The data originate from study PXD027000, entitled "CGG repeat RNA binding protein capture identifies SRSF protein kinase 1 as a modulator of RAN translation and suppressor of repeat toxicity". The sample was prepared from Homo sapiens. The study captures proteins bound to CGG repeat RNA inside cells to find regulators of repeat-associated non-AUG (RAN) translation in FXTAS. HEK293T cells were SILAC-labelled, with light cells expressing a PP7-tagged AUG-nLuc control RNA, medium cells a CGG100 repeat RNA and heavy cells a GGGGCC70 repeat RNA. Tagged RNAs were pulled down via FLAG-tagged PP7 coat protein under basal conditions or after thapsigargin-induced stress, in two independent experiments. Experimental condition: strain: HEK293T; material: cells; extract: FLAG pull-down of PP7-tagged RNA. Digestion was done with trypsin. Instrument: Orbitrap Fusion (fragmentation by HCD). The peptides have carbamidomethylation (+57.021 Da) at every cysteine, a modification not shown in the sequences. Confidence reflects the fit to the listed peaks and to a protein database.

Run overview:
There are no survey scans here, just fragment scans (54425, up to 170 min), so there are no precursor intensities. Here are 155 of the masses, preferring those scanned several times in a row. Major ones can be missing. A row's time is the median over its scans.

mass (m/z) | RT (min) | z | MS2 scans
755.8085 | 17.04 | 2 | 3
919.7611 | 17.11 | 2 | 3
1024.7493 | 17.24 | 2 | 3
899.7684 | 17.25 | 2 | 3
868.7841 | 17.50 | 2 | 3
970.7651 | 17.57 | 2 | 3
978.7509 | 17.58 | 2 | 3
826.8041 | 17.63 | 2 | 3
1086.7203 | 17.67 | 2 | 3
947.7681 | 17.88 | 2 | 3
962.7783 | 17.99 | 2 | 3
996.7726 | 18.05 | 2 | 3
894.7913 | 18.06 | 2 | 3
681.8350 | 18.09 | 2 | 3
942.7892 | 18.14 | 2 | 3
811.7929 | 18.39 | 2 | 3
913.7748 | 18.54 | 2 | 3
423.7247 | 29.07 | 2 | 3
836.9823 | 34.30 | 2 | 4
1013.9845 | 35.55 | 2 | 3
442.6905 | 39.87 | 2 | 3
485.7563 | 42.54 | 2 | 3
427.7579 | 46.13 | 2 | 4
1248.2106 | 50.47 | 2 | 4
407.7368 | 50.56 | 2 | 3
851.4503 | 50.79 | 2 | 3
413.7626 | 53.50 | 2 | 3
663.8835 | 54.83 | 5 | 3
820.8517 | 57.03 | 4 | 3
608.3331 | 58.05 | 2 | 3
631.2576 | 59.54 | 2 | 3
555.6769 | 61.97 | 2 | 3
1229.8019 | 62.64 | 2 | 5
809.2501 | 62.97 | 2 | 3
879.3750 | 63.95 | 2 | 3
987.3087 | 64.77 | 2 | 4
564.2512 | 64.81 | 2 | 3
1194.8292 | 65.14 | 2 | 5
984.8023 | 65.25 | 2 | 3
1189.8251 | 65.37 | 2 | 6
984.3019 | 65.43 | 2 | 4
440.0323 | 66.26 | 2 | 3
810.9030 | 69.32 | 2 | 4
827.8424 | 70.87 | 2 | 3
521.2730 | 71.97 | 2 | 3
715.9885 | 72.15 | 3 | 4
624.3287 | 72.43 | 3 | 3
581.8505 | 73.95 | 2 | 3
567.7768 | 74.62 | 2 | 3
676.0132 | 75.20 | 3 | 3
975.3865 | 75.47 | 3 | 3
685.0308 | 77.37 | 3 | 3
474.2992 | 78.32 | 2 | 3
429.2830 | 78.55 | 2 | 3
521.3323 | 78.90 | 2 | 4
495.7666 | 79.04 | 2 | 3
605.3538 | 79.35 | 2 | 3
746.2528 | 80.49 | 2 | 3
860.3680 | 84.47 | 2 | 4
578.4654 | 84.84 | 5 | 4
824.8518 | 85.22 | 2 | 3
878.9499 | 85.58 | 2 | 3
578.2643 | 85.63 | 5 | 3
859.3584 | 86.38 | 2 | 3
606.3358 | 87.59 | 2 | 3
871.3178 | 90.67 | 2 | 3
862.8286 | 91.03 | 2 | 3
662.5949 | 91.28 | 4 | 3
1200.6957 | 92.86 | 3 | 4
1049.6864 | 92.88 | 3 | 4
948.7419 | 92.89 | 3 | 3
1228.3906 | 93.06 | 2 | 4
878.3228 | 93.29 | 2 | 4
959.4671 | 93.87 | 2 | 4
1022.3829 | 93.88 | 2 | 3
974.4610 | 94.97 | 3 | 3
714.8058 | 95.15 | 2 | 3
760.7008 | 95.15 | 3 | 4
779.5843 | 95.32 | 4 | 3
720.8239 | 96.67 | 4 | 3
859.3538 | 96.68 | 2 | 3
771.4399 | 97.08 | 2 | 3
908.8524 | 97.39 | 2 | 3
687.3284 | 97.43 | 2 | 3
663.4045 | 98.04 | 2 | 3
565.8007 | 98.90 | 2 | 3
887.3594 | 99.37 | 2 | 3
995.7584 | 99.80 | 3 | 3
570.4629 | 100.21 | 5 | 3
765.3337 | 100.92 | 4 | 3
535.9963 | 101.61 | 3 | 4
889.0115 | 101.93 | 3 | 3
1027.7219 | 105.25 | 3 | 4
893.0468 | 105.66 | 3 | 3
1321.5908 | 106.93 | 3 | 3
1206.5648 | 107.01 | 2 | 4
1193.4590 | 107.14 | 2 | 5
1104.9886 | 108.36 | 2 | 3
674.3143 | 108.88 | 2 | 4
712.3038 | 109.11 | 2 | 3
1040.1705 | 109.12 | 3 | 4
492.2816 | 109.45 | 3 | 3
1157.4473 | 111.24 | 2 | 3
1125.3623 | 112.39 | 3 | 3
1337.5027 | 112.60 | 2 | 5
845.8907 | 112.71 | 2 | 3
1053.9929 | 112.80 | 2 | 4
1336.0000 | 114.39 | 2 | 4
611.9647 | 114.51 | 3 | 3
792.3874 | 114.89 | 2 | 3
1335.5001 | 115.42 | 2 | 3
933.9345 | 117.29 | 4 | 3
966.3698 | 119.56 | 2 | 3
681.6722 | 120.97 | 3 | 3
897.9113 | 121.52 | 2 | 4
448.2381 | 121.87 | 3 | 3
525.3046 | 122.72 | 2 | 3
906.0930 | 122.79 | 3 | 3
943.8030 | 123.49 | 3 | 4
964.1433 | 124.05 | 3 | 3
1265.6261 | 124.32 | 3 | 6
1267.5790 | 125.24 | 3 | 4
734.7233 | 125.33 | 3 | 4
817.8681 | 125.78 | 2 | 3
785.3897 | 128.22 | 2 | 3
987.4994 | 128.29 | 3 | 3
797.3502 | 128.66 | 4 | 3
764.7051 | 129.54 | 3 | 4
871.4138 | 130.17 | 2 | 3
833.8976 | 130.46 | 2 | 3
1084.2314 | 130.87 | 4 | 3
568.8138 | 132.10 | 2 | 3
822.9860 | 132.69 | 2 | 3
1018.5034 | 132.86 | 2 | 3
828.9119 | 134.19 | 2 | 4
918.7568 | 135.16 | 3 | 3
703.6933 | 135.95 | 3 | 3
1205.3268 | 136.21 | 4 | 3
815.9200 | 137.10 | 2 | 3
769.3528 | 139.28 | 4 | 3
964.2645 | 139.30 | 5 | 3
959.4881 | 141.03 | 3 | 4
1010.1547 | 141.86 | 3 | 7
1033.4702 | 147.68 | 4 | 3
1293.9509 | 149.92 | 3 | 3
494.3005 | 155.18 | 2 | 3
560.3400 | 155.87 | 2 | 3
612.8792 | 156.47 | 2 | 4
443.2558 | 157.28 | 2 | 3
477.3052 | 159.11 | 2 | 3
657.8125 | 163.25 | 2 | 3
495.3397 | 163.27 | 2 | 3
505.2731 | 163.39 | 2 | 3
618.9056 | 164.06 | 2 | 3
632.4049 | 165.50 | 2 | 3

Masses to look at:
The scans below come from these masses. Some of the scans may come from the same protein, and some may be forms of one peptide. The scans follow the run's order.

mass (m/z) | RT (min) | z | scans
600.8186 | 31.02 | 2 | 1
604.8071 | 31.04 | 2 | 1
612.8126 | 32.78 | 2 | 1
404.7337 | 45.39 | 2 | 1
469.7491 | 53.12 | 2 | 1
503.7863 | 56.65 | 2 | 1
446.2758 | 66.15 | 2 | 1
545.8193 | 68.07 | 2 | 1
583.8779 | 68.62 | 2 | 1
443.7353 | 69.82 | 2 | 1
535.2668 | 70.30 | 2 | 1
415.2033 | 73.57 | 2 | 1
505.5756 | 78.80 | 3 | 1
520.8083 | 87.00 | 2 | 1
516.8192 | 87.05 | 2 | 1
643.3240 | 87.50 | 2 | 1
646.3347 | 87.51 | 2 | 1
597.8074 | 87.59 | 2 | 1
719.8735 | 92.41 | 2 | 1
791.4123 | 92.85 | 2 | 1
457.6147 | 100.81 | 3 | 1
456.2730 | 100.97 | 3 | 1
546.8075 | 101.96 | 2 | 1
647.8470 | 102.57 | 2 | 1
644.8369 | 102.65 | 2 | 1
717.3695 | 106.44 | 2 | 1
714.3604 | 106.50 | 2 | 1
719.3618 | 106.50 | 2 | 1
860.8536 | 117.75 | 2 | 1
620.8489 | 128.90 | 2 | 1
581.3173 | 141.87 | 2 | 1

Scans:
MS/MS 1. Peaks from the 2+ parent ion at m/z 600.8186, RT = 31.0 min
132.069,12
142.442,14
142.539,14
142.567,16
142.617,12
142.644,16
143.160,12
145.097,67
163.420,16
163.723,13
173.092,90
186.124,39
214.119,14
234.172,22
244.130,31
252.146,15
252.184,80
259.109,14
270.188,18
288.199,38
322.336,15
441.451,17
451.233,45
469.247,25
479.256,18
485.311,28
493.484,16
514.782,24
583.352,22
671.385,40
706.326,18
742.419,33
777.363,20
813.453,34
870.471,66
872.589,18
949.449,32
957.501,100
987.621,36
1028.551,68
Peptide: TAASGAAGDK[Label:2H(4)]DTK[Label:2H(4)] [very strong, 99%]
Fragment matches:
132.069,12 ?
142.442,14 ?
142.539,14 ?
142.567,16 ?
142.617,12 ?
142.644,16 ?
143.160,12 ?
145.097,67 a(2)
163.420,16 ?
163.723,13 ?
173.092,90 b(2)
186.124,39 ?
214.119,14 ?
234.172,22 y(2)-H2O
244.130,31 b(3)
252.146,15 ?
252.184,80 y(2)
259.109,14 ?
270.188,18 ?
288.199,38 ?
322.336,15 ?
441.451,17 ?
451.233,45 ?
469.247,25 ?
479.256,18 y(10)++
485.311,28 ?
493.484,16 ?
514.782,24 y(11)++
583.352,22 ?
671.385,40 y(6)
706.326,18 ?
742.419,33 y(7)
777.363,20 ?
813.453,34 y(8)
870.471,66 y(9)
872.589,18 ?
949.449,32 b(11)
957.501,100 y(10)
987.621,36 ?
1028.551,68 y(11)

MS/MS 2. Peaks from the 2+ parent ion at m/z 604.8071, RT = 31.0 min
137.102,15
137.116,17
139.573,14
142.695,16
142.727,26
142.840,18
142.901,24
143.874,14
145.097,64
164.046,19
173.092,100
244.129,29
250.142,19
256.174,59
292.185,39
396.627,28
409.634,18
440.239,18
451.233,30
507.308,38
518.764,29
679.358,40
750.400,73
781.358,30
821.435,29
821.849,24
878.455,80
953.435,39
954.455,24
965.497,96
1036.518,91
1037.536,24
Compared with scan 1, this peptide measures about 7.98 Da heavier. Recurring here: that scan's b(2) and b(3). Moved by the same mass: scan 1's y(6) to 679.36, y(7) to 750.40, y(8) to 821.44, y(9) to 878.46, y(10) to 965.50.
Peptide: TAASGAAGDK[Label:13C(6)15N(2)]DTK[Label:13C(6)15N(2)] [very strong, 99%]
Fragment matches:
137.102,15 ?
137.116,17 y(1)-H2O
139.573,14 ?
142.695,16 ?
142.727,26 ?
142.840,18 ?
142.901,24 ?
143.874,14 ?
145.097,64 a(2)
164.046,19 ?
173.092,100 b(2)
244.129,29 b(3)
250.142,19 ?
256.174,59 y(2)
292.185,39 ?
396.627,28 ?
409.634,18 ?
440.239,18 ?
451.233,30 ?
507.308,38 y(4)
518.764,29 y(11)++
679.358,40 y(6)
750.400,73 y(7)
781.358,30 ?
821.435,29 y(8)
821.849,24 ?
878.455,80 y(9)
953.435,39 b(11)
954.455,24 ?
965.497,96 y(10)
1036.518,91 y(11)
1037.536,24 ?

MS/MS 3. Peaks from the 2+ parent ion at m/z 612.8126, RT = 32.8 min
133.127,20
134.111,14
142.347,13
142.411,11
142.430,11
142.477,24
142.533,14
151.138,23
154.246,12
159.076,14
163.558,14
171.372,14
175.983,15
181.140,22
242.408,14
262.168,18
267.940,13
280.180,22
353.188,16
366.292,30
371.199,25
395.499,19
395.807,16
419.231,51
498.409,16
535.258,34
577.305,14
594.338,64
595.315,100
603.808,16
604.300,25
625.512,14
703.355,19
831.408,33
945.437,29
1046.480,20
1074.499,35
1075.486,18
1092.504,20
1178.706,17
Peptide: GEGER[Label:13C(6)]PAQNEK[Label:2H(4)] [very strong, 98%]
Fragment matches:
133.127,20 y(1)-H2O
134.111,14 y(1)-NH3
142.347,13 ?
142.411,11 ?
142.430,11 ?
142.477,24 ?
142.533,14 ?
151.138,23 y(1)
154.246,12 ?
159.076,14 a(2)
163.558,14 ?
171.372,14 ?
175.983,15 ?
181.140,22 ?
242.408,14 ?
262.168,18 y(2)-H2O
267.940,13 ?
280.180,22 y(2)
353.188,16 ?
366.292,30 ?
371.199,25 ?
395.499,19 ?
395.807,16 ?
419.231,51 ?
498.409,16 ?
535.258,34 b(5)
577.305,14 ?
594.338,64 ?
595.315,100 ?
603.808,16 precursor-H2O++
604.300,25 precursor-NH3++
625.512,14 ?
703.355,19 b(7)
831.408,33 b(8)
945.437,29 b(9)
1046.480,20 ?
1074.499,35 b(10)
1075.486,18 ?
1092.504,20 ?
1178.706,17 ?

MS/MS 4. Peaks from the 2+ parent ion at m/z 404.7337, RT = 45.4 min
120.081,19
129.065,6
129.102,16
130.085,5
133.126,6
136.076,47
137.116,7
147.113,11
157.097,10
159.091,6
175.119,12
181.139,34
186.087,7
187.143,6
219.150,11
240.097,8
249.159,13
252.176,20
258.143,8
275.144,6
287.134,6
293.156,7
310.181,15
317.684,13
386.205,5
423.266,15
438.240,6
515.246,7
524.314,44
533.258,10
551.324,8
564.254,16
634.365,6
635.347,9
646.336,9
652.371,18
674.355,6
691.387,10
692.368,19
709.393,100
Peptide: VGQTIER[Label:13C(6)] [very strong, 99%]
Fragment matches:
120.081,19 ?
129.065,6 ?
129.102,16 a(2)
130.085,5 ?
133.126,6 ?
136.076,47 ?
137.116,7 ?
147.113,11 ?
157.097,10 b(2)
159.091,6 ?
175.119,12 ?
181.139,34 y(1)
186.087,7 internal GQ
187.143,6 ?
219.150,11 ?
240.097,8 ?
249.159,13 ?
252.176,20 ?
258.143,8 ?
275.144,6 ?
287.134,6 internal GQT
293.156,7 y(2)-NH3
310.181,15 y(2)
317.684,13 y(5)-H2O++
386.205,5 b(4)
423.266,15 y(3)
438.240,6 ?
515.246,7 ?
524.314,44 y(4)
533.258,10 ?
551.324,8 ?
564.254,16 ?
634.365,6 y(5)-H2O
635.347,9 y(5)-NH3
646.336,9 ?
652.371,18 y(5)
674.355,6 ?
691.387,10 y(6)-H2O
692.368,19 y(6)-NH3
709.393,100 y(6)

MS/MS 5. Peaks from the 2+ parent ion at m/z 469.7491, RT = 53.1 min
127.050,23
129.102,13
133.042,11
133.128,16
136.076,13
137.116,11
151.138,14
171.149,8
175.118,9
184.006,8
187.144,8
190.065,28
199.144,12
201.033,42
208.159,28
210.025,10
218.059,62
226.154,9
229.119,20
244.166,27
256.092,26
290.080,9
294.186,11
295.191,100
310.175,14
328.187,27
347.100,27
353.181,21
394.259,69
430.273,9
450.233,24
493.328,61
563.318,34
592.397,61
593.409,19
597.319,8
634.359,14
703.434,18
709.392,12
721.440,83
Peptide: GCEVVVSGK[Label:2H(4)] [very strong, 99%]
Fragment matches:
127.050,23 ?
129.102,13 ?
133.042,11 Imm-C(cam)
133.128,16 y(1)-H2O
136.076,13 ?
137.116,11 ?
151.138,14 y(1)
171.149,8 internal VV-CO
175.118,9 ?
184.006,8 ?
187.144,8 ?
190.065,28 a(2)
199.144,12 internal VV
201.033,42 ?
208.159,28 y(2)
210.025,10 ?
218.059,62 b(2)
226.154,9 ?
229.119,20 internal EV
244.166,27 ?
256.092,26 ?
290.080,9 internal CE
294.186,11 ?
295.191,100 y(3)
310.175,14 internal EVV-H2O
328.187,27 internal EVV
347.100,27 b(3)
353.181,21 ?
394.259,69 y(4)
430.273,9 ?
450.233,24 ?
493.328,61 y(5)
563.318,34 ?
592.397,61 y(6)
593.409,19 ?
597.319,8 ?
634.359,14 ?
703.434,18 y(7)-H2O
709.392,12 ?
721.440,83 y(7)

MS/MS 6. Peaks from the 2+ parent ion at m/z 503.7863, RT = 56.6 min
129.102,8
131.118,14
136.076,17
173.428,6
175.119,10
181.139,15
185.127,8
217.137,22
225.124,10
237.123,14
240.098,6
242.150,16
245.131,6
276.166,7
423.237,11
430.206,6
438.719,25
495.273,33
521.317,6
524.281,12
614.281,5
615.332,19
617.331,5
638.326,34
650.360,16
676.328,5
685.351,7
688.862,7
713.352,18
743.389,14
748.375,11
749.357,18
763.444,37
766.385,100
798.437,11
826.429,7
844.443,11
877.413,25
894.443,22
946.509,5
Peptide: R[Label:13C(6)]ACYGVLR[Label:13C(6)] [very strong, 99%]
Fragment matches:
129.102,8 ?
131.118,14 ?
136.076,17 Imm-Y
173.428,6 ?
175.119,10 ?
181.139,15 y(1)
185.127,8 ?
217.137,22 b(2)-NH3
225.124,10 ?
237.123,14 ?
240.098,6 ?
242.150,16 ?
245.131,6 ?
276.166,7 ?
423.237,11 ?
430.206,6 ?
438.719,25 ?
495.273,33 precursor-NH3++
521.317,6 ?
524.281,12 ?
614.281,5 b(5)
615.332,19 ?
617.331,5 ?
638.326,34 ?
650.360,16 ?
676.328,5 ?
685.351,7 a(6)
688.862,7 ?
713.352,18 b(6)
743.389,14 ?
748.375,11 ?
749.357,18 ?
763.444,37 ?
766.385,100 ?
798.437,11 a(7)
826.429,7 b(7)
844.443,11 y(7)
877.413,25 ?
894.443,22 ?
946.509,5 ?

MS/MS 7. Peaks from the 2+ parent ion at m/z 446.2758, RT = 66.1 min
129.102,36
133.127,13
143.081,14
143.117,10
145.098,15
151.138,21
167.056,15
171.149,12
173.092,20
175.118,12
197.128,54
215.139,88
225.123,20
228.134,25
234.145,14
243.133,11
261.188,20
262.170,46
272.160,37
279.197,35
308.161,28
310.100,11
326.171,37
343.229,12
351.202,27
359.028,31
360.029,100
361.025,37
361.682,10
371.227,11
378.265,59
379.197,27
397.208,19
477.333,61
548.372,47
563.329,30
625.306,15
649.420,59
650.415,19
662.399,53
Peptide: ELTAVVQK[Label:2H(4)] [very strong, 99%]
Fragment matches:
129.102,36 ?
133.127,13 y(1)-H2O
143.081,14 ?
143.117,10 ?
145.098,15 internal TA-CO
151.138,21 y(1)
167.056,15 ?
171.149,12 ?
173.092,20 internal TA
175.118,12 ?
197.128,54 ?
215.139,88 a(2)
225.123,20 b(2)-H2O
228.134,25 internal VQ
234.145,14 ?
243.133,11 b(2)
261.188,20 y(2)-H2O
262.170,46 y(2)-NH3
272.160,37 internal TAV
279.197,35 y(2)
308.161,28 ?
310.100,11 ?
326.171,37 b(3)-H2O
343.229,12 ?
351.202,27 ?
359.028,31 ?
360.029,100 ?
361.025,37 ?
361.682,10 ?
371.227,11 internal TAVV
378.265,59 y(3)
379.197,27 ?
397.208,19 b(4)-H2O
477.333,61 y(4)
548.372,47 y(5)
563.329,30 ?
625.306,15 ?
649.420,59 y(6)
650.415,19 ?
662.399,53 ?

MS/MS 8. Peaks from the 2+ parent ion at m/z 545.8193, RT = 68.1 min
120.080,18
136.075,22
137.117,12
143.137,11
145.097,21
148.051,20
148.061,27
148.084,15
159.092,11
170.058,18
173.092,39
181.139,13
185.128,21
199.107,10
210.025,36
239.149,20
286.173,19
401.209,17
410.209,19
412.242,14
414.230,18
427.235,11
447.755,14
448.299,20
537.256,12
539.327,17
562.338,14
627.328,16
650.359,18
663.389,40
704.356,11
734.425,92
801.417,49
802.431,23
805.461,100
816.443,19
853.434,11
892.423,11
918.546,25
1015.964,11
Peptide: TALAATNPAVR[Label:13C(6)] [very strong, 99%]
Fragment matches:
120.080,18 ?
136.075,22 ?
137.117,12 ?
143.137,11 ?
145.097,21 a(2)
148.051,20 ?
148.061,27 ?
148.084,15 ?
159.092,11 ?
170.058,18 ?
173.092,39 b(2)
181.139,13 y(1)
185.128,21 internal AL
199.107,10 ?
210.025,36 ?
239.149,20 ?
286.173,19 b(3)
401.209,17 ?
410.209,19 ?
412.242,14 ?
414.230,18 ?
427.235,11 ?
447.755,14 ?
448.299,20 y(4)
537.256,12 ?
539.327,17 ?
562.338,14 y(5)
627.328,16 ?
650.359,18 ?
663.389,40 y(6)
704.356,11 ?
734.425,92 y(7)
801.417,49 ?
802.431,23 ?
805.461,100 y(8)
816.443,19 ?
853.434,11 ?
892.423,11 ?
918.546,25 y(9)
1015.964,11 ?

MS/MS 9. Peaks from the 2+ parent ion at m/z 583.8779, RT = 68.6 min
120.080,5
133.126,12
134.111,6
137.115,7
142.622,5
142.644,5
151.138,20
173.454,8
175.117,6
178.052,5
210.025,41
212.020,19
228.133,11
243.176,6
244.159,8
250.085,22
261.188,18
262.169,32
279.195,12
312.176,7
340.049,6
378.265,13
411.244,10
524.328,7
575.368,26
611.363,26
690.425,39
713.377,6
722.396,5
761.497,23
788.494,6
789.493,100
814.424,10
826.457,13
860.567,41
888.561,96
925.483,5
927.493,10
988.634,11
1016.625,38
Against scan 7, this peptide measures about 275.20 Da heavier. Shared peaks include scan 7's y(1), y(2) and y(3).
Peptide: IR[Label:13C(6)]ELTAVVQK[Label:2H(4)] [moderate, 75%]
Fragment matches:
120.080,5 ?
133.126,12 y(1)-H2O
134.111,6 y(1)-NH3
137.115,7 ?
142.622,5 ?
142.644,5 ?
151.138,20 y(1)
173.454,8 ?
175.117,6 ?
178.052,5 ?
210.025,41 ?
212.020,19 ?
228.133,11 internal VQ
243.176,6 ?
244.159,8 ?
250.085,22 ?
261.188,18 y(2)-H2O
262.169,32 y(2)-NH3
279.195,12 y(2)
312.176,7 ?
340.049,6 ?
378.265,13 y(3)
411.244,10 ?
524.328,7 ?
575.368,26 precursor-NH3++
611.363,26 ?
690.425,39 b(6)
713.377,6 ?
722.396,5 ?
761.497,23 a(7)
788.494,6 ?
789.493,100 b(7)
814.424,10 ?
826.457,13 ?
860.567,41 a(8)
888.561,96 b(8)
925.483,5 ?
927.493,10 ?
988.634,11 ?
1016.625,38 b(9)

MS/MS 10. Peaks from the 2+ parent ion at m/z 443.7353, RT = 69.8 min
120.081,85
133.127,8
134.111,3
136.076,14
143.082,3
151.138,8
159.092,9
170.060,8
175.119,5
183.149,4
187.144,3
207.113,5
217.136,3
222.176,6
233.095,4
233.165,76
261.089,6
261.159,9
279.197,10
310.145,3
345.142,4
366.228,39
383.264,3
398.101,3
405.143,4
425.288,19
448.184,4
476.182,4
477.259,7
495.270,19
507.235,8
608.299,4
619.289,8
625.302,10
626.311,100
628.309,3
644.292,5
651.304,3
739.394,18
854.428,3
Peptide: FIMESGAK[Label:2H(4)] [very strong, 99%]
Fragment matches:
120.081,85 Imm-F
133.127,8 y(1)-H2O
134.111,3 y(1)-NH3
136.076,14 ?
143.082,3 ?
151.138,8 y(1)
159.092,9 ?
170.060,8 ?
175.119,5 ?
183.149,4 ?
187.144,3 ?
207.113,5 ?
217.136,3 ?
222.176,6 y(2)
233.095,4 internal ME-CO
233.165,76 a(2)
261.089,6 internal ME
261.159,9 b(2)
279.197,10 y(3)
310.145,3 ?
345.142,4 internal ESGA
366.228,39 y(4)
383.264,3 ?
398.101,3 ?
405.143,4 internal MESG
425.288,19 ?
448.184,4 ?
476.182,4 ?
477.259,7 y(5)-H2O
495.270,19 y(5)
507.235,8 ?
608.299,4 y(6)-H2O
619.289,8 ?
625.302,10 ?
626.311,100 y(6)
628.309,3 ?
644.292,5 ?
651.304,3 ?
739.394,18 y(7)
854.428,3 ?

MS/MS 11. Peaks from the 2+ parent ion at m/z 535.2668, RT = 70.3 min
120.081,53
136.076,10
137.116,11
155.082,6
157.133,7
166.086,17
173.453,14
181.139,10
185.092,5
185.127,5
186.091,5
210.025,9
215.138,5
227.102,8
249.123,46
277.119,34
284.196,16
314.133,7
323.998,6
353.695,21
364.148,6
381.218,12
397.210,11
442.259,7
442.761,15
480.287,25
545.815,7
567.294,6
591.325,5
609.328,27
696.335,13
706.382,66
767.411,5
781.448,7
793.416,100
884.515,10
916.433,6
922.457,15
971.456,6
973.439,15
Peptide: FESPEVAER[Label:13C(6)] [very strong, 99%]
Fragment matches:
120.081,53 Imm-F
136.076,10 ?
137.116,11 ?
155.082,6 ?
157.133,7 ?
166.086,17 ?
173.453,14 ?
181.139,10 y(1)
185.092,5 internal SP
185.127,5 ?
186.091,5 ?
210.025,9 ?
215.138,5 ?
227.102,8 internal PE
249.123,46 a(2)
277.119,34 b(2)
284.196,16 ?
314.133,7 internal ESP
323.998,6 ?
353.695,21 y(6)++
364.148,6 b(3)
381.218,12 y(3)
397.210,11 y(7)++
442.259,7 ?
442.761,15 ?
480.287,25 y(4)
545.815,7 ?
567.294,6 ?
591.325,5 ?
609.328,27 y(5)
696.335,13 ?
706.382,66 y(6)
767.411,5 ?
781.448,7 ?
793.416,100 y(7)
884.515,10 ?
916.433,6 ?
922.457,15 y(8)
971.456,6 ?
973.439,15 ?

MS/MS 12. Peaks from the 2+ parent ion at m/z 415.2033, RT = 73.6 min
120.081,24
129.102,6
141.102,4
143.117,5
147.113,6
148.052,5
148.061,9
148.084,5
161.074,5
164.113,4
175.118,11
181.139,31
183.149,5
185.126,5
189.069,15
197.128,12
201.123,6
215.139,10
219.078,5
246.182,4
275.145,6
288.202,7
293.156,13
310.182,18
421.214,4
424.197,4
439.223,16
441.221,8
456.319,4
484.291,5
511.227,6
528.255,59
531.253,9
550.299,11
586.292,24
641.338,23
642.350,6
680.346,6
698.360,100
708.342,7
Peptide: MGLSMER[Label:13C(6)] [very strong, 99%]
Fragment matches:
120.081,24 ?
129.102,6 ?
141.102,4 ?
143.117,5 ?
147.113,6 ?
148.052,5 ?
148.061,9 ?
148.084,5 ?
161.074,5 a(2)
164.113,4 y(1)-NH3
175.118,11 ?
181.139,31 y(1)
183.149,5 ?
185.126,5 ?
189.069,15 b(2)
197.128,12 ?
201.123,6 internal LS
215.139,10 ?
219.078,5 internal SM
246.182,4 ?
275.145,6 ?
288.202,7 ?
293.156,13 y(2)-NH3
310.182,18 y(2)
421.214,4 ?
424.197,4 y(3)-NH3
439.223,16 ?
441.221,8 y(3)
456.319,4 ?
484.291,5 ?
511.227,6 y(4)-NH3
528.255,59 y(4)
531.253,9 ?
550.299,11 ?
586.292,24 ?
641.338,23 y(5)
642.350,6 ?
680.346,6 y(6)-H2O
698.360,100 y(6)
708.342,7 ?

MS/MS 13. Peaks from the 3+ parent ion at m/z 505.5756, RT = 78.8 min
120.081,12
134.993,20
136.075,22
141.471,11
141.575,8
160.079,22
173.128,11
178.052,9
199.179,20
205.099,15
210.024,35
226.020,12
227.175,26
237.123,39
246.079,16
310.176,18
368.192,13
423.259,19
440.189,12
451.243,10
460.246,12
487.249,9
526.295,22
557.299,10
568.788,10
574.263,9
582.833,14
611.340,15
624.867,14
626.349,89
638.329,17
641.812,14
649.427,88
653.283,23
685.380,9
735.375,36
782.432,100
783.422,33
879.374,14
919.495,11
Peptide: MTFSEHPYNNLR[Label:13C(6)] [weak, 60%]
Fragment matches:
120.081,12 Imm-F
134.993,20 ?
136.075,22 Imm-Y
141.471,11 ?
141.575,8 ?
160.079,22 ?
173.128,11 ?
178.052,9 ?
199.179,20 ?
205.099,15 a(2)
210.024,35 ?
226.020,12 ?
227.175,26 ?
237.123,39 ?
246.079,16 ?
310.176,18 ?
368.192,13 ?
423.259,19 ?
440.189,12 ?
451.243,10 ?
460.246,12 y(7)++
487.249,9 ?
526.295,22 ?
557.299,10 ?
568.788,10 ?
574.263,9 ?
582.833,14 ?
611.340,15 ?
624.867,14 ?
626.349,89 ?
638.329,17 ?
641.812,14 y(10)++
649.427,88 ?
653.283,23 ?
685.380,9 y(5)
735.375,36 ?
782.432,100 y(6)
783.422,33 ?
879.374,14 ?
919.495,11 y(7)

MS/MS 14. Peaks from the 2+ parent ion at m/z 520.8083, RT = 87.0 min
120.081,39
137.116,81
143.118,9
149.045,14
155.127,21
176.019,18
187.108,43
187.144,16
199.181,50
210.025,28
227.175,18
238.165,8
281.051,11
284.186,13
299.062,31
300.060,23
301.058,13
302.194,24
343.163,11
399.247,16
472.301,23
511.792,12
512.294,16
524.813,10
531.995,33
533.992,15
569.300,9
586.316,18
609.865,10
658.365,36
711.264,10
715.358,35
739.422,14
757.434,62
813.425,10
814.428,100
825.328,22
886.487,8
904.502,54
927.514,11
Peptide: K[Label:13C(6)15N(2)]FVADGIFK[Label:13C(6)15N(2)] [very strong, 99%]
Fragment matches:
120.081,39 Imm-F
137.116,81 y(1)-H2O
143.118,9 ?
149.045,14 ?
155.127,21 y(1)
176.019,18 ?
187.108,43 ?
187.144,16 ?
199.181,50 ?
210.025,28 ?
227.175,18 ?
238.165,8 ?
281.051,11 ?
284.186,13 b(2)
299.062,31 ?
300.060,23 ?
301.058,13 ?
302.194,24 y(2)
343.163,11 internal VADG
399.247,16 ?
472.301,23 y(4)
511.792,12 ?
512.294,16 precursor-NH3++
524.813,10 ?
531.995,33 ?
533.992,15 ?
569.300,9 ?
586.316,18 ?
609.865,10 ?
658.365,36 y(6)
711.264,10 ?
715.358,35 ?
739.422,14 b(7)
757.434,62 y(7)
813.425,10 ?
814.428,100 ?
825.328,22 ?
886.487,8 b(8)
904.502,54 y(8)
927.514,11 ?

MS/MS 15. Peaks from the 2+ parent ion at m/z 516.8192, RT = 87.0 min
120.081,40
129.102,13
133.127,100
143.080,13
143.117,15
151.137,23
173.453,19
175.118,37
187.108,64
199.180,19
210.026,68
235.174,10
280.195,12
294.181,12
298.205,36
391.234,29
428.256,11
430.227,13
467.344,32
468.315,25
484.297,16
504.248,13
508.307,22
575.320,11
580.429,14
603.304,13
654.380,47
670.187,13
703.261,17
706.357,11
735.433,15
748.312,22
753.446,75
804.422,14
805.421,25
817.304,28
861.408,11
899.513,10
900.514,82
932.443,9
Peptide: K[Label:2H(4)]FVADGIFK[Label:2H(4)] [very strong, 99%]
Fragment matches:
120.081,40 Imm-F
129.102,13 ?
133.127,100 y(1)-H2O
143.080,13 ?
143.117,15 ?
151.137,23 y(1)
173.453,19 ?
175.118,37 ?
187.108,64 ?
199.180,19 ?
210.026,68 ?
235.174,10 ?
280.195,12 b(2)
294.181,12 ?
298.205,36 y(2)
391.234,29 ?
428.256,11 ?
430.227,13 ?
467.344,32 ?
468.315,25 y(4)
484.297,16 ?
504.248,13 ?
508.307,22 precursor-NH3++
575.320,11 ?
580.429,14 ?
603.304,13 ?
654.380,47 y(6)
670.187,13 ?
703.261,17 ?
706.357,11 ?
735.433,15 b(7)
748.312,22 ?
753.446,75 y(7)
804.422,14 ?
805.421,25 ?
817.304,28 ?
861.408,11 ?
899.513,10 ?
900.514,82 y(8)
932.443,9 ?

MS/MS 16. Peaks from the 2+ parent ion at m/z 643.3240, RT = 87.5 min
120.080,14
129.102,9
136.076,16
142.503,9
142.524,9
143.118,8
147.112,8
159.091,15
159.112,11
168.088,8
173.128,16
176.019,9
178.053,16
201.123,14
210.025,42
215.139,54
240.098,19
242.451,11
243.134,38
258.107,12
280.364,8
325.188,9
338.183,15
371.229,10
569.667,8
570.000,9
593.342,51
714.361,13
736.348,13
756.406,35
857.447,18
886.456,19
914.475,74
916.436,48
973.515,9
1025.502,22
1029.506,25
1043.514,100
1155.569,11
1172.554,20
Peptide: IEEGTYGVVYR [very strong, 99%]
Fragment matches:
120.080,14 ?
129.102,9 ?
136.076,16 Imm-Y
142.503,9 ?
142.524,9 ?
143.118,8 ?
147.112,8 ?
159.091,15 ?
159.112,11 ?
168.088,8 ?
173.128,16 ?
176.019,9 ?
178.053,16 ?
201.123,14 ?
210.025,42 ?
215.139,54 a(2)
240.098,19 ?
242.451,11 ?
243.134,38 b(2)
258.107,12 ?
280.364,8 ?
325.188,9 ?
338.183,15 y(2)
371.229,10 ?
569.667,8 ?
570.000,9 ?
593.342,51 y(5)
714.361,13 ?
736.348,13 ?
756.406,35 y(6)
857.447,18 y(7)
886.456,19 ?
914.475,74 y(8)
916.436,48 ?
973.515,9 ?
1025.502,22 y(9)-H2O
1029.506,25 ?
1043.514,100 y(9)
1155.569,11 ?
1172.554,20 y(10)

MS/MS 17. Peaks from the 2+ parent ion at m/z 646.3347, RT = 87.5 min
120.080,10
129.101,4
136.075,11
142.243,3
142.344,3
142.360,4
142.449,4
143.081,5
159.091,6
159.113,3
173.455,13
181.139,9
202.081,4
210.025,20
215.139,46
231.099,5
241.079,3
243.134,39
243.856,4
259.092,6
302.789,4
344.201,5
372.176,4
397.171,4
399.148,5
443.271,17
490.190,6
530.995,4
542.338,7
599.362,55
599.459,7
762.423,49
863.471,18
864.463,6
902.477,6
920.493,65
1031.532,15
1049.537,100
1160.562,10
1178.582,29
Relative to scan 16, the neutral mass is about 6.02 Da heavier. Shared peaks include scan 16's b(2). Moved by the same mass: scan 16's y(2) to 344.20, y(5) to 599.36, y(6) to 762.42, y(7) to 863.47, y(8) to 920.49.
Peptide: IEEGTYGVVYR[Label:13C(6)] [very strong, 99%]
Fragment matches:
120.080,10 ?
129.101,4 ?
136.075,11 Imm-Y
142.243,3 ?
142.344,3 ?
142.360,4 ?
142.449,4 ?
143.081,5 ?
159.091,6 ?
159.113,3 ?
173.455,13 ?
181.139,9 y(1)
202.081,4 ?
210.025,20 ?
215.139,46 a(2)
231.099,5 internal EE-CO
241.079,3 ?
243.134,39 b(2)
243.856,4 ?
259.092,6 internal EE
302.789,4 ?
344.201,5 y(2)
372.176,4 b(3)
397.171,4 ?
399.148,5 ?
443.271,17 y(3)
490.190,6 ?
530.995,4 ?
542.338,7 y(4)
599.362,55 y(5)
599.459,7 ?
762.423,49 y(6)
863.471,18 y(7)
864.463,6 ?
902.477,6 y(8)-H2O
920.493,65 y(8)
1031.532,15 y(9)-H2O
1049.537,100 y(9)
1160.562,10 y(10)-H2O
1178.582,29 y(10)

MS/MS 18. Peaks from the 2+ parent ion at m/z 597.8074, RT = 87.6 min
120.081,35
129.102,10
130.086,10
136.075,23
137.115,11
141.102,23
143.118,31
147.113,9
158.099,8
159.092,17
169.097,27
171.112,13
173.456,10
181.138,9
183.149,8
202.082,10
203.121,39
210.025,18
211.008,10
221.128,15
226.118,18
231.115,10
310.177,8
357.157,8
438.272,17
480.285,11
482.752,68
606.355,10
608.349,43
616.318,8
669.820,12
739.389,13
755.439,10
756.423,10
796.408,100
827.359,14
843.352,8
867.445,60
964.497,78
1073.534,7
Peptide: MVPAGMGAGLER[Label:13C(6)] [very strong, 99%]
Fragment matches:
120.081,35 ?
129.102,10 ?
130.086,10 ?
136.075,23 ?
137.115,11 ?
141.102,23 internal PA-CO
143.118,31 internal GL-CO
147.113,9 ?
158.099,8 ?
159.092,17 ?
169.097,27 internal PA
171.112,13 internal GL
173.456,10 ?
181.138,9 y(1)
183.149,8 ?
202.082,10 ?
203.121,39 a(2)
210.025,18 ?
211.008,10 ?
221.128,15 ?
226.118,18 internal PAG
231.115,10 b(2)
310.177,8 y(2)
357.157,8 internal PAGM
438.272,17 ?
480.285,11 y(4)
482.752,68 y(10)++
606.355,10 ?
608.349,43 y(6)
616.318,8 ?
669.820,12 ?
739.389,13 y(7)
755.439,10 ?
756.423,10 ?
796.408,100 y(8)
827.359,14 ?
843.352,8 ?
867.445,60 y(9)
964.497,78 y(10)
1073.534,7 ?

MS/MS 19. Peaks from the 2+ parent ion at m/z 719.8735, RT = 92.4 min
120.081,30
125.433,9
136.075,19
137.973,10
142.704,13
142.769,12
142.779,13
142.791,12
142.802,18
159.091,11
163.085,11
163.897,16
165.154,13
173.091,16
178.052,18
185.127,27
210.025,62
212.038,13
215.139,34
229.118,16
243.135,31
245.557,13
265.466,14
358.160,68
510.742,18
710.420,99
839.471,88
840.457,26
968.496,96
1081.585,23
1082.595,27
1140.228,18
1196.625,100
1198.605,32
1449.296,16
Peptide: IEDLEEGQQVIR[Label:13C(6)15N(4)] [very strong, 99%]
Fragment matches:
120.081,30 ?
125.433,9 ?
136.075,19 ?
137.973,10 ?
142.704,13 ?
142.769,12 ?
142.779,13 ?
142.791,12 ?
142.802,18 ?
159.091,11 ?
163.085,11 ?
163.897,16 ?
165.154,13 ?
173.091,16 ?
178.052,18 ?
185.127,27 y(1)
210.025,62 ?
212.038,13 ?
215.139,34 a(2)
229.118,16 internal DL
243.135,31 b(2)
245.557,13 ?
265.466,14 ?
358.160,68 b(3)
510.742,18 ?
710.420,99 y(6)
839.471,88 y(7)
840.457,26 ?
968.496,96 y(8)
1081.585,23 y(9)
1082.595,27 y(9) 13C
1140.228,18 ?
1196.625,100 y(10)
1198.605,32 ?
1449.296,16 ?

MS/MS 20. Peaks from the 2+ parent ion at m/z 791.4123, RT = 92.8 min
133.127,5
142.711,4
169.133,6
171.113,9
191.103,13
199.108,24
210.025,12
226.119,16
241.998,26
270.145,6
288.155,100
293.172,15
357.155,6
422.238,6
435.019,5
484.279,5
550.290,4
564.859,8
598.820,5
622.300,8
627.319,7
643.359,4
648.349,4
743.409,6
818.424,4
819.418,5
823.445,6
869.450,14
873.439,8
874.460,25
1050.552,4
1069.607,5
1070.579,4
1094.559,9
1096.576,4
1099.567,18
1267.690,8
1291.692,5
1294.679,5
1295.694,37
Peptide: GGK[Label:13C(6)15N(2)]PEPPAMPQPVPTA [moderate, 75%]
Fragment matches:
133.127,5 ?
142.711,4 ?
169.133,6 ?
171.113,9 ?
191.103,13 y(2)
199.108,24 ?
210.025,12 ?
226.119,16 ?
241.998,26 ?
270.145,6 y(3)-H2O
288.155,100 y(3)
293.172,15 ?
357.155,6 ?
422.238,6 internal PQPV
435.019,5 ?
484.279,5 y(5)
550.290,4 ?
564.859,8 ?
598.820,5 ?
622.300,8 internal PPAMPQ
627.319,7 ?
643.359,4 ?
648.349,4 ?
743.409,6 ?
818.424,4 ?
819.418,5 ?
823.445,6 ?
869.450,14 ?
873.439,8 b(9)
874.460,25 ?
1050.552,4 ?
1069.607,5 ?
1070.579,4 ?
1094.559,9 ?
1096.576,4 ?
1099.567,18 ?
1267.690,8 ?
1291.692,5 ?
1294.679,5 b(13)
1295.694,37 ?

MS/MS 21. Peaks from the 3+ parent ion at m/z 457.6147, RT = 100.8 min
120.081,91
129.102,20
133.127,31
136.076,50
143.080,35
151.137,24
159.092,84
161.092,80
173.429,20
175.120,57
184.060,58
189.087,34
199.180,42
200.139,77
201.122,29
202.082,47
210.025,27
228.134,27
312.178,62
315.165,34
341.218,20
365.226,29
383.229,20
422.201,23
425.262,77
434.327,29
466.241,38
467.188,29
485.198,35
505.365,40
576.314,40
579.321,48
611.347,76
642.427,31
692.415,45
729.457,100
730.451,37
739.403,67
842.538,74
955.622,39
Peptide: TSNLLLSHAGILK[Label:2H(4)] [very strong, 99%]
Fragment matches:
120.081,91 ?
129.102,20 ?
133.127,31 y(1)-H2O
136.076,50 ?
143.080,35 ?
151.137,24 y(1)
159.092,84 ?
161.092,80 a(2)
173.429,20 ?
175.120,57 ?
184.060,58 ?
189.087,34 b(2)
199.180,42 ?
200.139,77 ?
201.122,29 ?
202.082,47 ?
210.025,27 ?
228.134,27 ?
312.178,62 ?
315.165,34 internal SNL
341.218,20 internal NLL
365.226,29 y(7)++
383.229,20 ?
422.201,23 ?
425.262,77 ?
434.327,29 y(4)
466.241,38 ?
467.188,29 ?
485.198,35 ?
505.365,40 y(5)
576.314,40 ?
579.321,48 ?
611.347,76 ?
642.427,31 y(6)
692.415,45 ?
729.457,100 y(7)
730.451,37 ?
739.403,67 ?
842.538,74 y(8)
955.622,39 y(9)

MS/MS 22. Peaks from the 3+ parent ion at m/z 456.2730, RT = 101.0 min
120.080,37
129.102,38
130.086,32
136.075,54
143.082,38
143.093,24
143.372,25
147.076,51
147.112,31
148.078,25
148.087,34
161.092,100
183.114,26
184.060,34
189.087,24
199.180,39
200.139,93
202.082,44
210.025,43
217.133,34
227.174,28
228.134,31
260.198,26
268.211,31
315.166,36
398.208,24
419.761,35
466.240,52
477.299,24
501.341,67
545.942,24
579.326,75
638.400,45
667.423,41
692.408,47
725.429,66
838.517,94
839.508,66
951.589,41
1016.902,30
Relative to scan 21, the neutral mass is about 4.03 Da lighter. Recurring here: scan 21's b(2). Moved by the same mass: that scan's y(1) to 147.11, y(5) to 501.34, y(6) to 638.40, y(7) to 725.43, y(8) to 838.52.
Peptide: TSNLLLSHAGILK [very strong, 99%]
Fragment matches:
120.080,37 ?
129.102,38 y(1)-H2O
130.086,32 y(1)-NH3
136.075,54 ?
143.082,38 ?
143.093,24 ?
143.372,25 ?
147.076,51 ?
147.112,31 y(1)
148.078,25 ?
148.087,34 ?
161.092,100 a(2)
183.114,26 ?
184.060,34 ?
189.087,24 b(2)
199.180,39 ?
200.139,93 ?
202.082,44 ?
210.025,43 ?
217.133,34 ?
227.174,28 ?
228.134,31 ?
260.198,26 y(2)
268.211,31 ?
315.166,36 internal SNL
398.208,24 b(4)-H2O
419.761,35 y(8)++
466.240,52 ?
477.299,24 ?
501.341,67 y(5)
545.942,24 ?
579.326,75 ?
638.400,45 y(6)
667.423,41 ?
692.408,47 ?
725.429,66 y(7)
838.517,94 y(8)
839.508,66 ?
951.589,41 y(9)
1016.902,30 ?

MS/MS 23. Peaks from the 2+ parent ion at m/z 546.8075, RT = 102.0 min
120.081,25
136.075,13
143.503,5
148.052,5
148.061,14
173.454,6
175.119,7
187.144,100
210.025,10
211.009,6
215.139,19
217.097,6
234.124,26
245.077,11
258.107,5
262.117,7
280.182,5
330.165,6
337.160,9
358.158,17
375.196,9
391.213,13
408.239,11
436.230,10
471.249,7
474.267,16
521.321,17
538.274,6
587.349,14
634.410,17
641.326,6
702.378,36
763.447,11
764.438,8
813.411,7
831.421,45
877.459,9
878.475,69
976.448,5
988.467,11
Peptide: TLDEILQEK[Label:2H(4)] [very strong, 99%]
Fragment matches:
120.081,25 ?
136.075,13 ?
143.503,5 ?
148.052,5 ?
148.061,14 ?
173.454,6 ?
175.119,7 ?
187.144,100 a(2)
210.025,10 ?
211.009,6 ?
215.139,19 b(2)
217.097,6 ?
234.124,26 ?
245.077,11 internal DE
258.107,5 internal QE
262.117,7 ?
280.182,5 y(2)
330.165,6 b(3)
337.160,9 ?
358.158,17 internal LDE
375.196,9 ?
391.213,13 y(3)-NH3
408.239,11 y(3)
436.230,10 ?
471.249,7 ?
474.267,16 ?
521.321,17 y(4)
538.274,6 ?
587.349,14 ?
634.410,17 y(5)
641.326,6 ?
702.378,36 ?
763.447,11 y(6)
764.438,8 ?
813.411,7 ?
831.421,45 ?
877.459,9 ?
878.475,69 y(7)
976.448,5 ?
988.467,11 ?

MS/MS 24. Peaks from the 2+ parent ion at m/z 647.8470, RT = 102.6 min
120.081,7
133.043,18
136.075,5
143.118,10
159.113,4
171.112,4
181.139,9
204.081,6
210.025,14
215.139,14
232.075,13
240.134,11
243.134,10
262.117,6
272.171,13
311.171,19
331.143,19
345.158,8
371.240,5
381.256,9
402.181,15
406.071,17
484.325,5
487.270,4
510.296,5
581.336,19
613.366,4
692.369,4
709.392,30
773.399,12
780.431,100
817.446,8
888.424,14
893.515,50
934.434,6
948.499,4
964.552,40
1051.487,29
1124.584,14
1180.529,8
Peptide: GLCAIAQAESLR[Label:13C(6)] [very strong, 99%]
Fragment matches:
120.081,7 ?
133.043,18 Imm-C(cam)
136.075,5 ?
143.118,10 a(2)
159.113,4 ?
171.112,4 b(2)
181.139,9 y(1)
204.081,6 internal CA-CO
210.025,14 ?
215.139,14 ?
232.075,13 internal CA
240.134,11 ?
243.134,10 ?
262.117,6 ?
272.171,13 ?
311.171,19 ?
331.143,19 b(3)
345.158,8 internal LCA
371.240,5 ?
381.256,9 y(3)
402.181,15 b(4)
406.071,17 ?
484.325,5 ?
487.270,4 ?
510.296,5 y(4)
581.336,19 y(5)
613.366,4 ?
692.369,4 y(6)-NH3
709.392,30 y(6)
773.399,12 ?
780.431,100 y(7)
817.446,8 ?
888.424,14 ?
893.515,50 y(8)
934.434,6 ?
948.499,4 ?
964.552,40 y(9)
1051.487,29 ?
1124.584,14 y(10)
1180.529,8 ?

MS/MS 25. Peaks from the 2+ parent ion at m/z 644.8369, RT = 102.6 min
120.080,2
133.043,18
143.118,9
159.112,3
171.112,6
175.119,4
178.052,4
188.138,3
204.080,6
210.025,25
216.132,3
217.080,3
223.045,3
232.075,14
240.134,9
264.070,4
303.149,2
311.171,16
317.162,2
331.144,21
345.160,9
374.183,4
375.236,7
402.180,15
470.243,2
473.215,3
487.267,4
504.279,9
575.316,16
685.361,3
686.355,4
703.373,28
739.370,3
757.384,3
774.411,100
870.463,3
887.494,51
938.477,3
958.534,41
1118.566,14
Compared with scan 24, this peptide measures about 6.02 Da lighter. The peaks in common include scan 24's b(2), b(3) and b(4). Moved by the same mass: scan 24's y(1) to 175.12, y(3) to 375.24, y(4) to 504.28, y(5) to 575.32, y(6) to 703.37.
Peptide: GLCAIAQAESLR [very strong, 99%]
Fragment matches:
120.080,2 ?
133.043,18 Imm-C(cam)
143.118,9 a(2)
159.112,3 ?
171.112,6 b(2)
175.119,4 y(1)
178.052,4 ?
188.138,3 ?
204.080,6 internal CA-CO
210.025,25 ?
216.132,3 ?
217.080,3 ?
223.045,3 ?
232.075,14 internal CA
240.134,9 ?
264.070,4 ?
303.149,2 a(3)
311.171,16 ?
317.162,2 ?
331.144,21 b(3)
345.160,9 internal LCA
374.183,4 a(4)
375.236,7 y(3)
402.180,15 b(4)
470.243,2 ?
473.215,3 ?
487.267,4 ?
504.279,9 y(4)
575.316,16 y(5)
685.361,3 y(6)-H2O
686.355,4 ?
703.373,28 y(6)
739.370,3 ?
757.384,3 y(7)-NH3
774.411,100 y(7)
870.463,3 y(8)-NH3
887.494,51 y(8)
938.477,3 ?
958.534,41 y(9)
1118.566,14 y(10)

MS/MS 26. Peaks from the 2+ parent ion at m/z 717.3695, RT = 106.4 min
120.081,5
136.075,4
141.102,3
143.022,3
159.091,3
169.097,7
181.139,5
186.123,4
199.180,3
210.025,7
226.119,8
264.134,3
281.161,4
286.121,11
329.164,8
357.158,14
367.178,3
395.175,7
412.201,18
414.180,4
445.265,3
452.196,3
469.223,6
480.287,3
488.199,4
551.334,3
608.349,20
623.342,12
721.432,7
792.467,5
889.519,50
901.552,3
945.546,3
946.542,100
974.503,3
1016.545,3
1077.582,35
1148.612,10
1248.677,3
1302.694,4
Peptide: MGPAMGPALGAGIER[Label:13C(6)] [very strong, 99%]
Fragment matches:
120.081,5 ?
136.075,4 ?
141.102,3 internal PA-CO
143.022,3 ?
159.091,3 ?
169.097,7 internal PA
181.139,5 y(1)
186.123,4 ?
199.180,3 ?
210.025,7 ?
226.119,8 internal GPA
264.134,3 ?
281.161,4 ?
286.121,11 b(3)
329.164,8 a(4)
357.158,14 b(4)
367.178,3 ?
395.175,7 ?
412.201,18 ?
414.180,4 ?
445.265,3 y(9)++
452.196,3 ?
469.223,6 ?
480.287,3 y(4)
488.199,4 b(5)
551.334,3 ?
608.349,20 y(6)
623.342,12 y(13)++
721.432,7 y(7)
792.467,5 y(8)
889.519,50 y(9)
901.552,3 ?
945.546,3 ?
946.542,100 y(10)
974.503,3 ?
1016.545,3 ?
1077.582,35 y(11)
1148.612,10 y(12)
1248.677,3 ?
1302.694,4 y(14)

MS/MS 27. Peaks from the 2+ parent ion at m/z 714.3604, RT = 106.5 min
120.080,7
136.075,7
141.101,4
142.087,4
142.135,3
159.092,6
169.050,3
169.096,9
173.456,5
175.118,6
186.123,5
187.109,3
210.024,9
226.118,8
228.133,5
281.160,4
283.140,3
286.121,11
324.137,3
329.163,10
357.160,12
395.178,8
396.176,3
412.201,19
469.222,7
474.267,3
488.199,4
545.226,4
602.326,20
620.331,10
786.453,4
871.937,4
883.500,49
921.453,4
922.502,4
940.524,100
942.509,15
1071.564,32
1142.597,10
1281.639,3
Relative to scan 26, the neutral mass is about 6.02 Da lighter. Shared peaks include that scan's b(3), b(4) and b(5). Shifted by that mass: that scan's y(1) to 175.12, y(4) to 474.27, y(6) to 602.33, y(8) to 786.45, y(9) to 883.50.
Peptide: MGPAMGPALGAGIER [very strong, 99%]
Fragment matches:
120.080,7 ?
136.075,7 ?
141.101,4 internal PA-CO
142.087,4 ?
142.135,3 ?
159.092,6 ?
169.050,3 ?
169.096,9 internal PA
173.456,5 ?
175.118,6 y(1)
186.123,5 ?
187.109,3 ?
210.024,9 ?
226.118,8 internal GPA
228.133,5 ?
281.160,4 ?
283.140,3 ?
286.121,11 b(3)
324.137,3 ?
329.163,10 a(4)
357.160,12 b(4)
395.178,8 ?
396.176,3 ?
412.201,19 ?
469.222,7 ?
474.267,3 y(4)
488.199,4 b(5)
545.226,4 b(6)
602.326,20 y(6)
620.331,10 y(13)++
786.453,4 y(8)
871.937,4 ?
883.500,49 y(9)
921.453,4 ?
922.502,4 y(10)-H2O
940.524,100 y(10)
942.509,15 ?
1071.564,32 y(11)
1142.597,10 y(12)
1281.639,3 ?

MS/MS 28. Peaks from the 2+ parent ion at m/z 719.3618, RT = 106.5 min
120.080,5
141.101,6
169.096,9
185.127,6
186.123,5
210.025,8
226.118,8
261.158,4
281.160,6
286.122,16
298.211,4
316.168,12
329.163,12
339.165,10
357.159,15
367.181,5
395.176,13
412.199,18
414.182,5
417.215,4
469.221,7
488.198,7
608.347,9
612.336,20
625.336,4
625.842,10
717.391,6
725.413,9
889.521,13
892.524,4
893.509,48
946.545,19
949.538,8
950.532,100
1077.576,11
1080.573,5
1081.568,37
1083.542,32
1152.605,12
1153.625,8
Compared with scan 27, the neutral mass is about 10.00 Da heavier. Shared peaks include that scan's b(3), b(4) and b(5). Shifted by that mass: that scan's y(1) to 185.13, y(6) to 612.34, y(9) to 893.51, y(10) to 950.53, y(11) to 1081.57.
Peptide: MGPAMGPALGAGIER[Label:13C(6)15N(4)] [very strong, 99%]
Fragment matches:
120.080,5 ?
141.101,6 internal PA-CO
169.096,9 internal PA
185.127,6 y(1)
186.123,5 ?
210.025,8 ?
226.118,8 internal GPA
261.158,4 ?
281.160,6 ?
286.122,16 b(3)
298.211,4 ?
316.168,12 ?
329.163,12 a(4)
339.165,10 ?
357.159,15 b(4)
367.181,5 ?
395.176,13 ?
412.199,18 ?
414.182,5 ?
417.215,4 ?
469.221,7 ?
488.198,7 b(5)
608.347,9 ?
612.336,20 y(6)
625.336,4 y(13)++
625.842,10 ?
717.391,6 ?
725.413,9 y(7)
889.521,13 ?
892.524,4 ?
893.509,48 y(9)
946.545,19 ?
949.538,8 ?
950.532,100 y(10)
1077.576,11 ?
1080.573,5 ?
1081.568,37 y(11)
1083.542,32 ?
1152.605,12 y(12)
1153.625,8 ?

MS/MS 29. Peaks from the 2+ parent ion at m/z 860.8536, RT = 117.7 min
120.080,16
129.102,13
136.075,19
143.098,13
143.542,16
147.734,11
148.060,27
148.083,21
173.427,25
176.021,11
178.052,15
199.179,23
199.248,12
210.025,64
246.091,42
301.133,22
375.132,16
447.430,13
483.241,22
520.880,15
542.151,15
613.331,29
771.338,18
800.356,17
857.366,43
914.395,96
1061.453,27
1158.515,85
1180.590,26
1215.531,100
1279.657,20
Peptide: MGGMEGPFGGGMENMGR[Label:13C(6)] [very strong, 99%]
Fragment matches:
120.080,16 Imm-F
129.102,13 ?
136.075,19 ?
143.098,13 ?
143.542,16 ?
147.734,11 ?
148.060,27 ?
148.083,21 ?
173.427,25 ?
176.021,11 ?
178.052,15 ?
199.179,23 ?
199.248,12 ?
210.025,64 ?
246.091,42 b(3)
301.133,22 ?
375.132,16 internal MEN
447.430,13 ?
483.241,22 y(4)
520.880,15 ?
542.151,15 ?
613.331,29 ?
771.338,18 ?
800.356,17 y(7)
857.366,43 y(8)
914.395,96 y(9)
1061.453,27 y(10)
1158.515,85 y(11)
1180.590,26 ?
1215.531,100 y(12)
1279.657,20 ?

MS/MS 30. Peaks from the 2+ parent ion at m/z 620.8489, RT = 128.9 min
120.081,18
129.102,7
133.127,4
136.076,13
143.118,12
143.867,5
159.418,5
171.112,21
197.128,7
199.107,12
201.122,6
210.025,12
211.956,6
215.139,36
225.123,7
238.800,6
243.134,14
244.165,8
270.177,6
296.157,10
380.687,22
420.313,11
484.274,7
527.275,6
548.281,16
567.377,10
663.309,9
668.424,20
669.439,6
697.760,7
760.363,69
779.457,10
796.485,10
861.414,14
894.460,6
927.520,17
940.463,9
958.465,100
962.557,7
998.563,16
Peptide: ELAMQTFGVLK[Label:2H(4)] [very strong, 99%]
Fragment matches:
120.081,18 Imm-F
129.102,7 ?
133.127,4 y(1)-H2O
136.076,13 ?
143.118,12 ?
143.867,5 ?
159.418,5 ?
171.112,21 ?
197.128,7 ?
199.107,12 ?
201.122,6 ?
210.025,12 ?
211.956,6 ?
215.139,36 a(2)
225.123,7 b(2)-H2O
238.800,6 ?
243.134,14 b(2)
244.165,8 ?
270.177,6 ?
296.157,10 b(3)-H2O
380.687,22 ?
420.313,11 y(4)
484.274,7 ?
527.275,6 ?
548.281,16 ?
567.377,10 y(5)
663.309,9 ?
668.424,20 y(6)
669.439,6 ?
697.760,7 ?
760.363,69 ?
779.457,10 y(7)-NH3
796.485,10 y(7)
861.414,14 ?
894.460,6 ?
927.520,17 y(8)
940.463,9 ?
958.465,100 ?
962.557,7 ?
998.563,16 y(9)

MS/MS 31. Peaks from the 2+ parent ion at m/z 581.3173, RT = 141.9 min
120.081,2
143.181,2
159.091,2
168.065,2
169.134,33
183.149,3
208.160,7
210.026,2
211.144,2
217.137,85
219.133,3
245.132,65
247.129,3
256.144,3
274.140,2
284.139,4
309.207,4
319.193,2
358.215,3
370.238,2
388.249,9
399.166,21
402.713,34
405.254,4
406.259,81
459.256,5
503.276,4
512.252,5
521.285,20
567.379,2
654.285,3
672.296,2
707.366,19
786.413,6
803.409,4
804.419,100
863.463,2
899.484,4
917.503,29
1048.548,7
Peptide: IMLPWDPTGK[Label:2H(4)] [very strong, 99%]
Fragment matches:
120.081,2 ?
143.181,2 ?
159.091,2 Imm-W
168.065,2 ?
169.134,33 ?
183.149,3 internal LP-CO
208.160,7 y(2)
210.026,2 ?
211.144,2 internal LP
217.137,85 a(2)
219.133,3 ?
245.132,65 b(2)
247.129,3 ?
256.144,3 internal PW-CO
274.140,2 ?
284.139,4 internal PW
309.207,4 y(3)
319.193,2 ?
358.215,3 b(3)
370.238,2 ?
388.249,9 y(4)-H2O
399.166,21 internal PWD
402.713,34 y(7)++
405.254,4 ?
406.259,81 y(4)
459.256,5 y(8)++
503.276,4 y(5)-H2O
512.252,5 internal LPWD
521.285,20 y(5)
567.379,2 ?
654.285,3 internal PWDPTG
672.296,2 ?
707.366,19 y(6)
786.413,6 y(7)-H2O
803.409,4 ?
804.419,100 y(7)
863.463,2 ?
899.484,4 y(8)-H2O
917.503,29 y(8)
1048.548,7 y(9)

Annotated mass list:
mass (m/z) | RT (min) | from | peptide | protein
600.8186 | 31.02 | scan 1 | TAASGAAGDK[Label:2H(4)]DTK[Label:2H(4)] | CKAP5
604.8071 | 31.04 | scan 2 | TAASGAAGDK[Label:13C(6)15N(2)]DTK[Label:13C(6)15N(2)] | CKAP5
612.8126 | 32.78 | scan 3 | GEGER[Label:13C(6)]PAQNEK[Label:2H(4)] | HNRNPM
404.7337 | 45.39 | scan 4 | VGQTIER[Label:13C(6)] | HNRNPM
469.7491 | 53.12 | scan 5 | GCEVVVSGK[Label:2H(4)] | RPS3
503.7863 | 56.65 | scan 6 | R[Label:13C(6)]ACYGVLR[Label:13C(6)] | RPS3
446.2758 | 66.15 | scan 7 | ELTAVVQK[Label:2H(4)] | RPS3
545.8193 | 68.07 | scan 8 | TALAATNPAVR[Label:13C(6)] | CKAP5
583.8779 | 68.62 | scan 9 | IR[Label:13C(6)]ELTAVVQK[Label:2H(4)] (uncertain) | RPS3, if the peptide is right
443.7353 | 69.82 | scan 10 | FIMESGAK[Label:2H(4)] | RPS3
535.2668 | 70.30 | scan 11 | FESPEVAER[Label:13C(6)] | HNRNPM
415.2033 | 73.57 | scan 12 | MGLSMER[Label:13C(6)] | HNRNPM
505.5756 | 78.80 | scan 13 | MTFSEHPYNNLR[Label:13C(6)] (uncertain) | CDK11A (or a close relative), if the peptide is right
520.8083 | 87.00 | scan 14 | K[Label:13C(6)15N(2)]FVADGIFK[Label:13C(6)15N(2)] | RPS3
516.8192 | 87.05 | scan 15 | K[Label:2H(4)]FVADGIFK[Label:2H(4)] | RPS3
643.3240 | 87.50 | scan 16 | IEEGTYGVVYR | CDK11A (or a close relative)
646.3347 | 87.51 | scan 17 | IEEGTYGVVYR[Label:13C(6)] | CDK11A (or a close relative)
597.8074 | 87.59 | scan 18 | MVPAGMGAGLER[Label:13C(6)] | HNRNPM
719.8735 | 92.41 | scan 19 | IEDLEEGQQVIR[Label:13C(6)15N(4)] | CKAP5
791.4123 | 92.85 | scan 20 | GGK[Label:13C(6)15N(2)]PEPPAMPQPVPTA (uncertain) | RPS3, if the peptide is right
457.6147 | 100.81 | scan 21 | TSNLLLSHAGILK[Label:2H(4)] | CDK11A (or a close relative)
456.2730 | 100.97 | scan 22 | TSNLLLSHAGILK | CDK11A (or a close relative)
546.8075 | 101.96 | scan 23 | TLDEILQEK[Label:2H(4)] | CDK11A (or a close relative)
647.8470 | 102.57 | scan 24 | GLCAIAQAESLR[Label:13C(6)] | RPS3
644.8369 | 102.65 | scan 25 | GLCAIAQAESLR | RPS3
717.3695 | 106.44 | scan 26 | MGPAMGPALGAGIER[Label:13C(6)] | HNRNPM
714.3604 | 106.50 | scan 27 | MGPAMGPALGAGIER | HNRNPM
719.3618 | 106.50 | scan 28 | MGPAMGPALGAGIER[Label:13C(6)15N(4)] | HNRNPM
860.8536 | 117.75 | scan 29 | MGGMEGPFGGGMENMGR[Label:13C(6)] | HNRNPM
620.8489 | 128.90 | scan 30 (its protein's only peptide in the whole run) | ELAMQTFGVLK[Label:2H(4)] | DDX18 (rests on one peptide)
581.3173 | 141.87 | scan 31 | IMLPWDPTGK[Label:2H(4)] | RPS3

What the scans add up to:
- Scans 1, 2, 8 and 19: 3 peptides of Cytoskeleton-associated protein 5 (CKAP5, Q14008). These scans cover residues 521-533, 762-772 and 1655-1666 of its 2032 residues.
- Scans 3, 4, 11, 12, 18, 26, 27, 28 and 29: 7 peptides of Heterogeneous nuclear ribonucleoprotein M (HNRNPM, P52272). These scans cover residues 38-48, 346-362, 504-510, 525-543, 592-606 and 699-707 of its 730 residues.
- Scans 5, 6, 7, 10, 14, 15, 24, 25 and 31: 7 peptides of Small ribosomal subunit protein uS3 (RPS3, P23396). These scans cover residues 10-18, 68-75, 95-106, 117-141 and 188-197 of its 243 residues. Scans 9 and 20 may belong here too.
- Scans 16, 17, 21, 22 and 23: 3 peptides of Cyclin-dependent kinase 11A (CDK11A, Q9UQ88). These scans cover residues 12-20, 432-442 and 553-565 of its 783 residues. Each could also come from a close relative. Scan 13 may belong here too.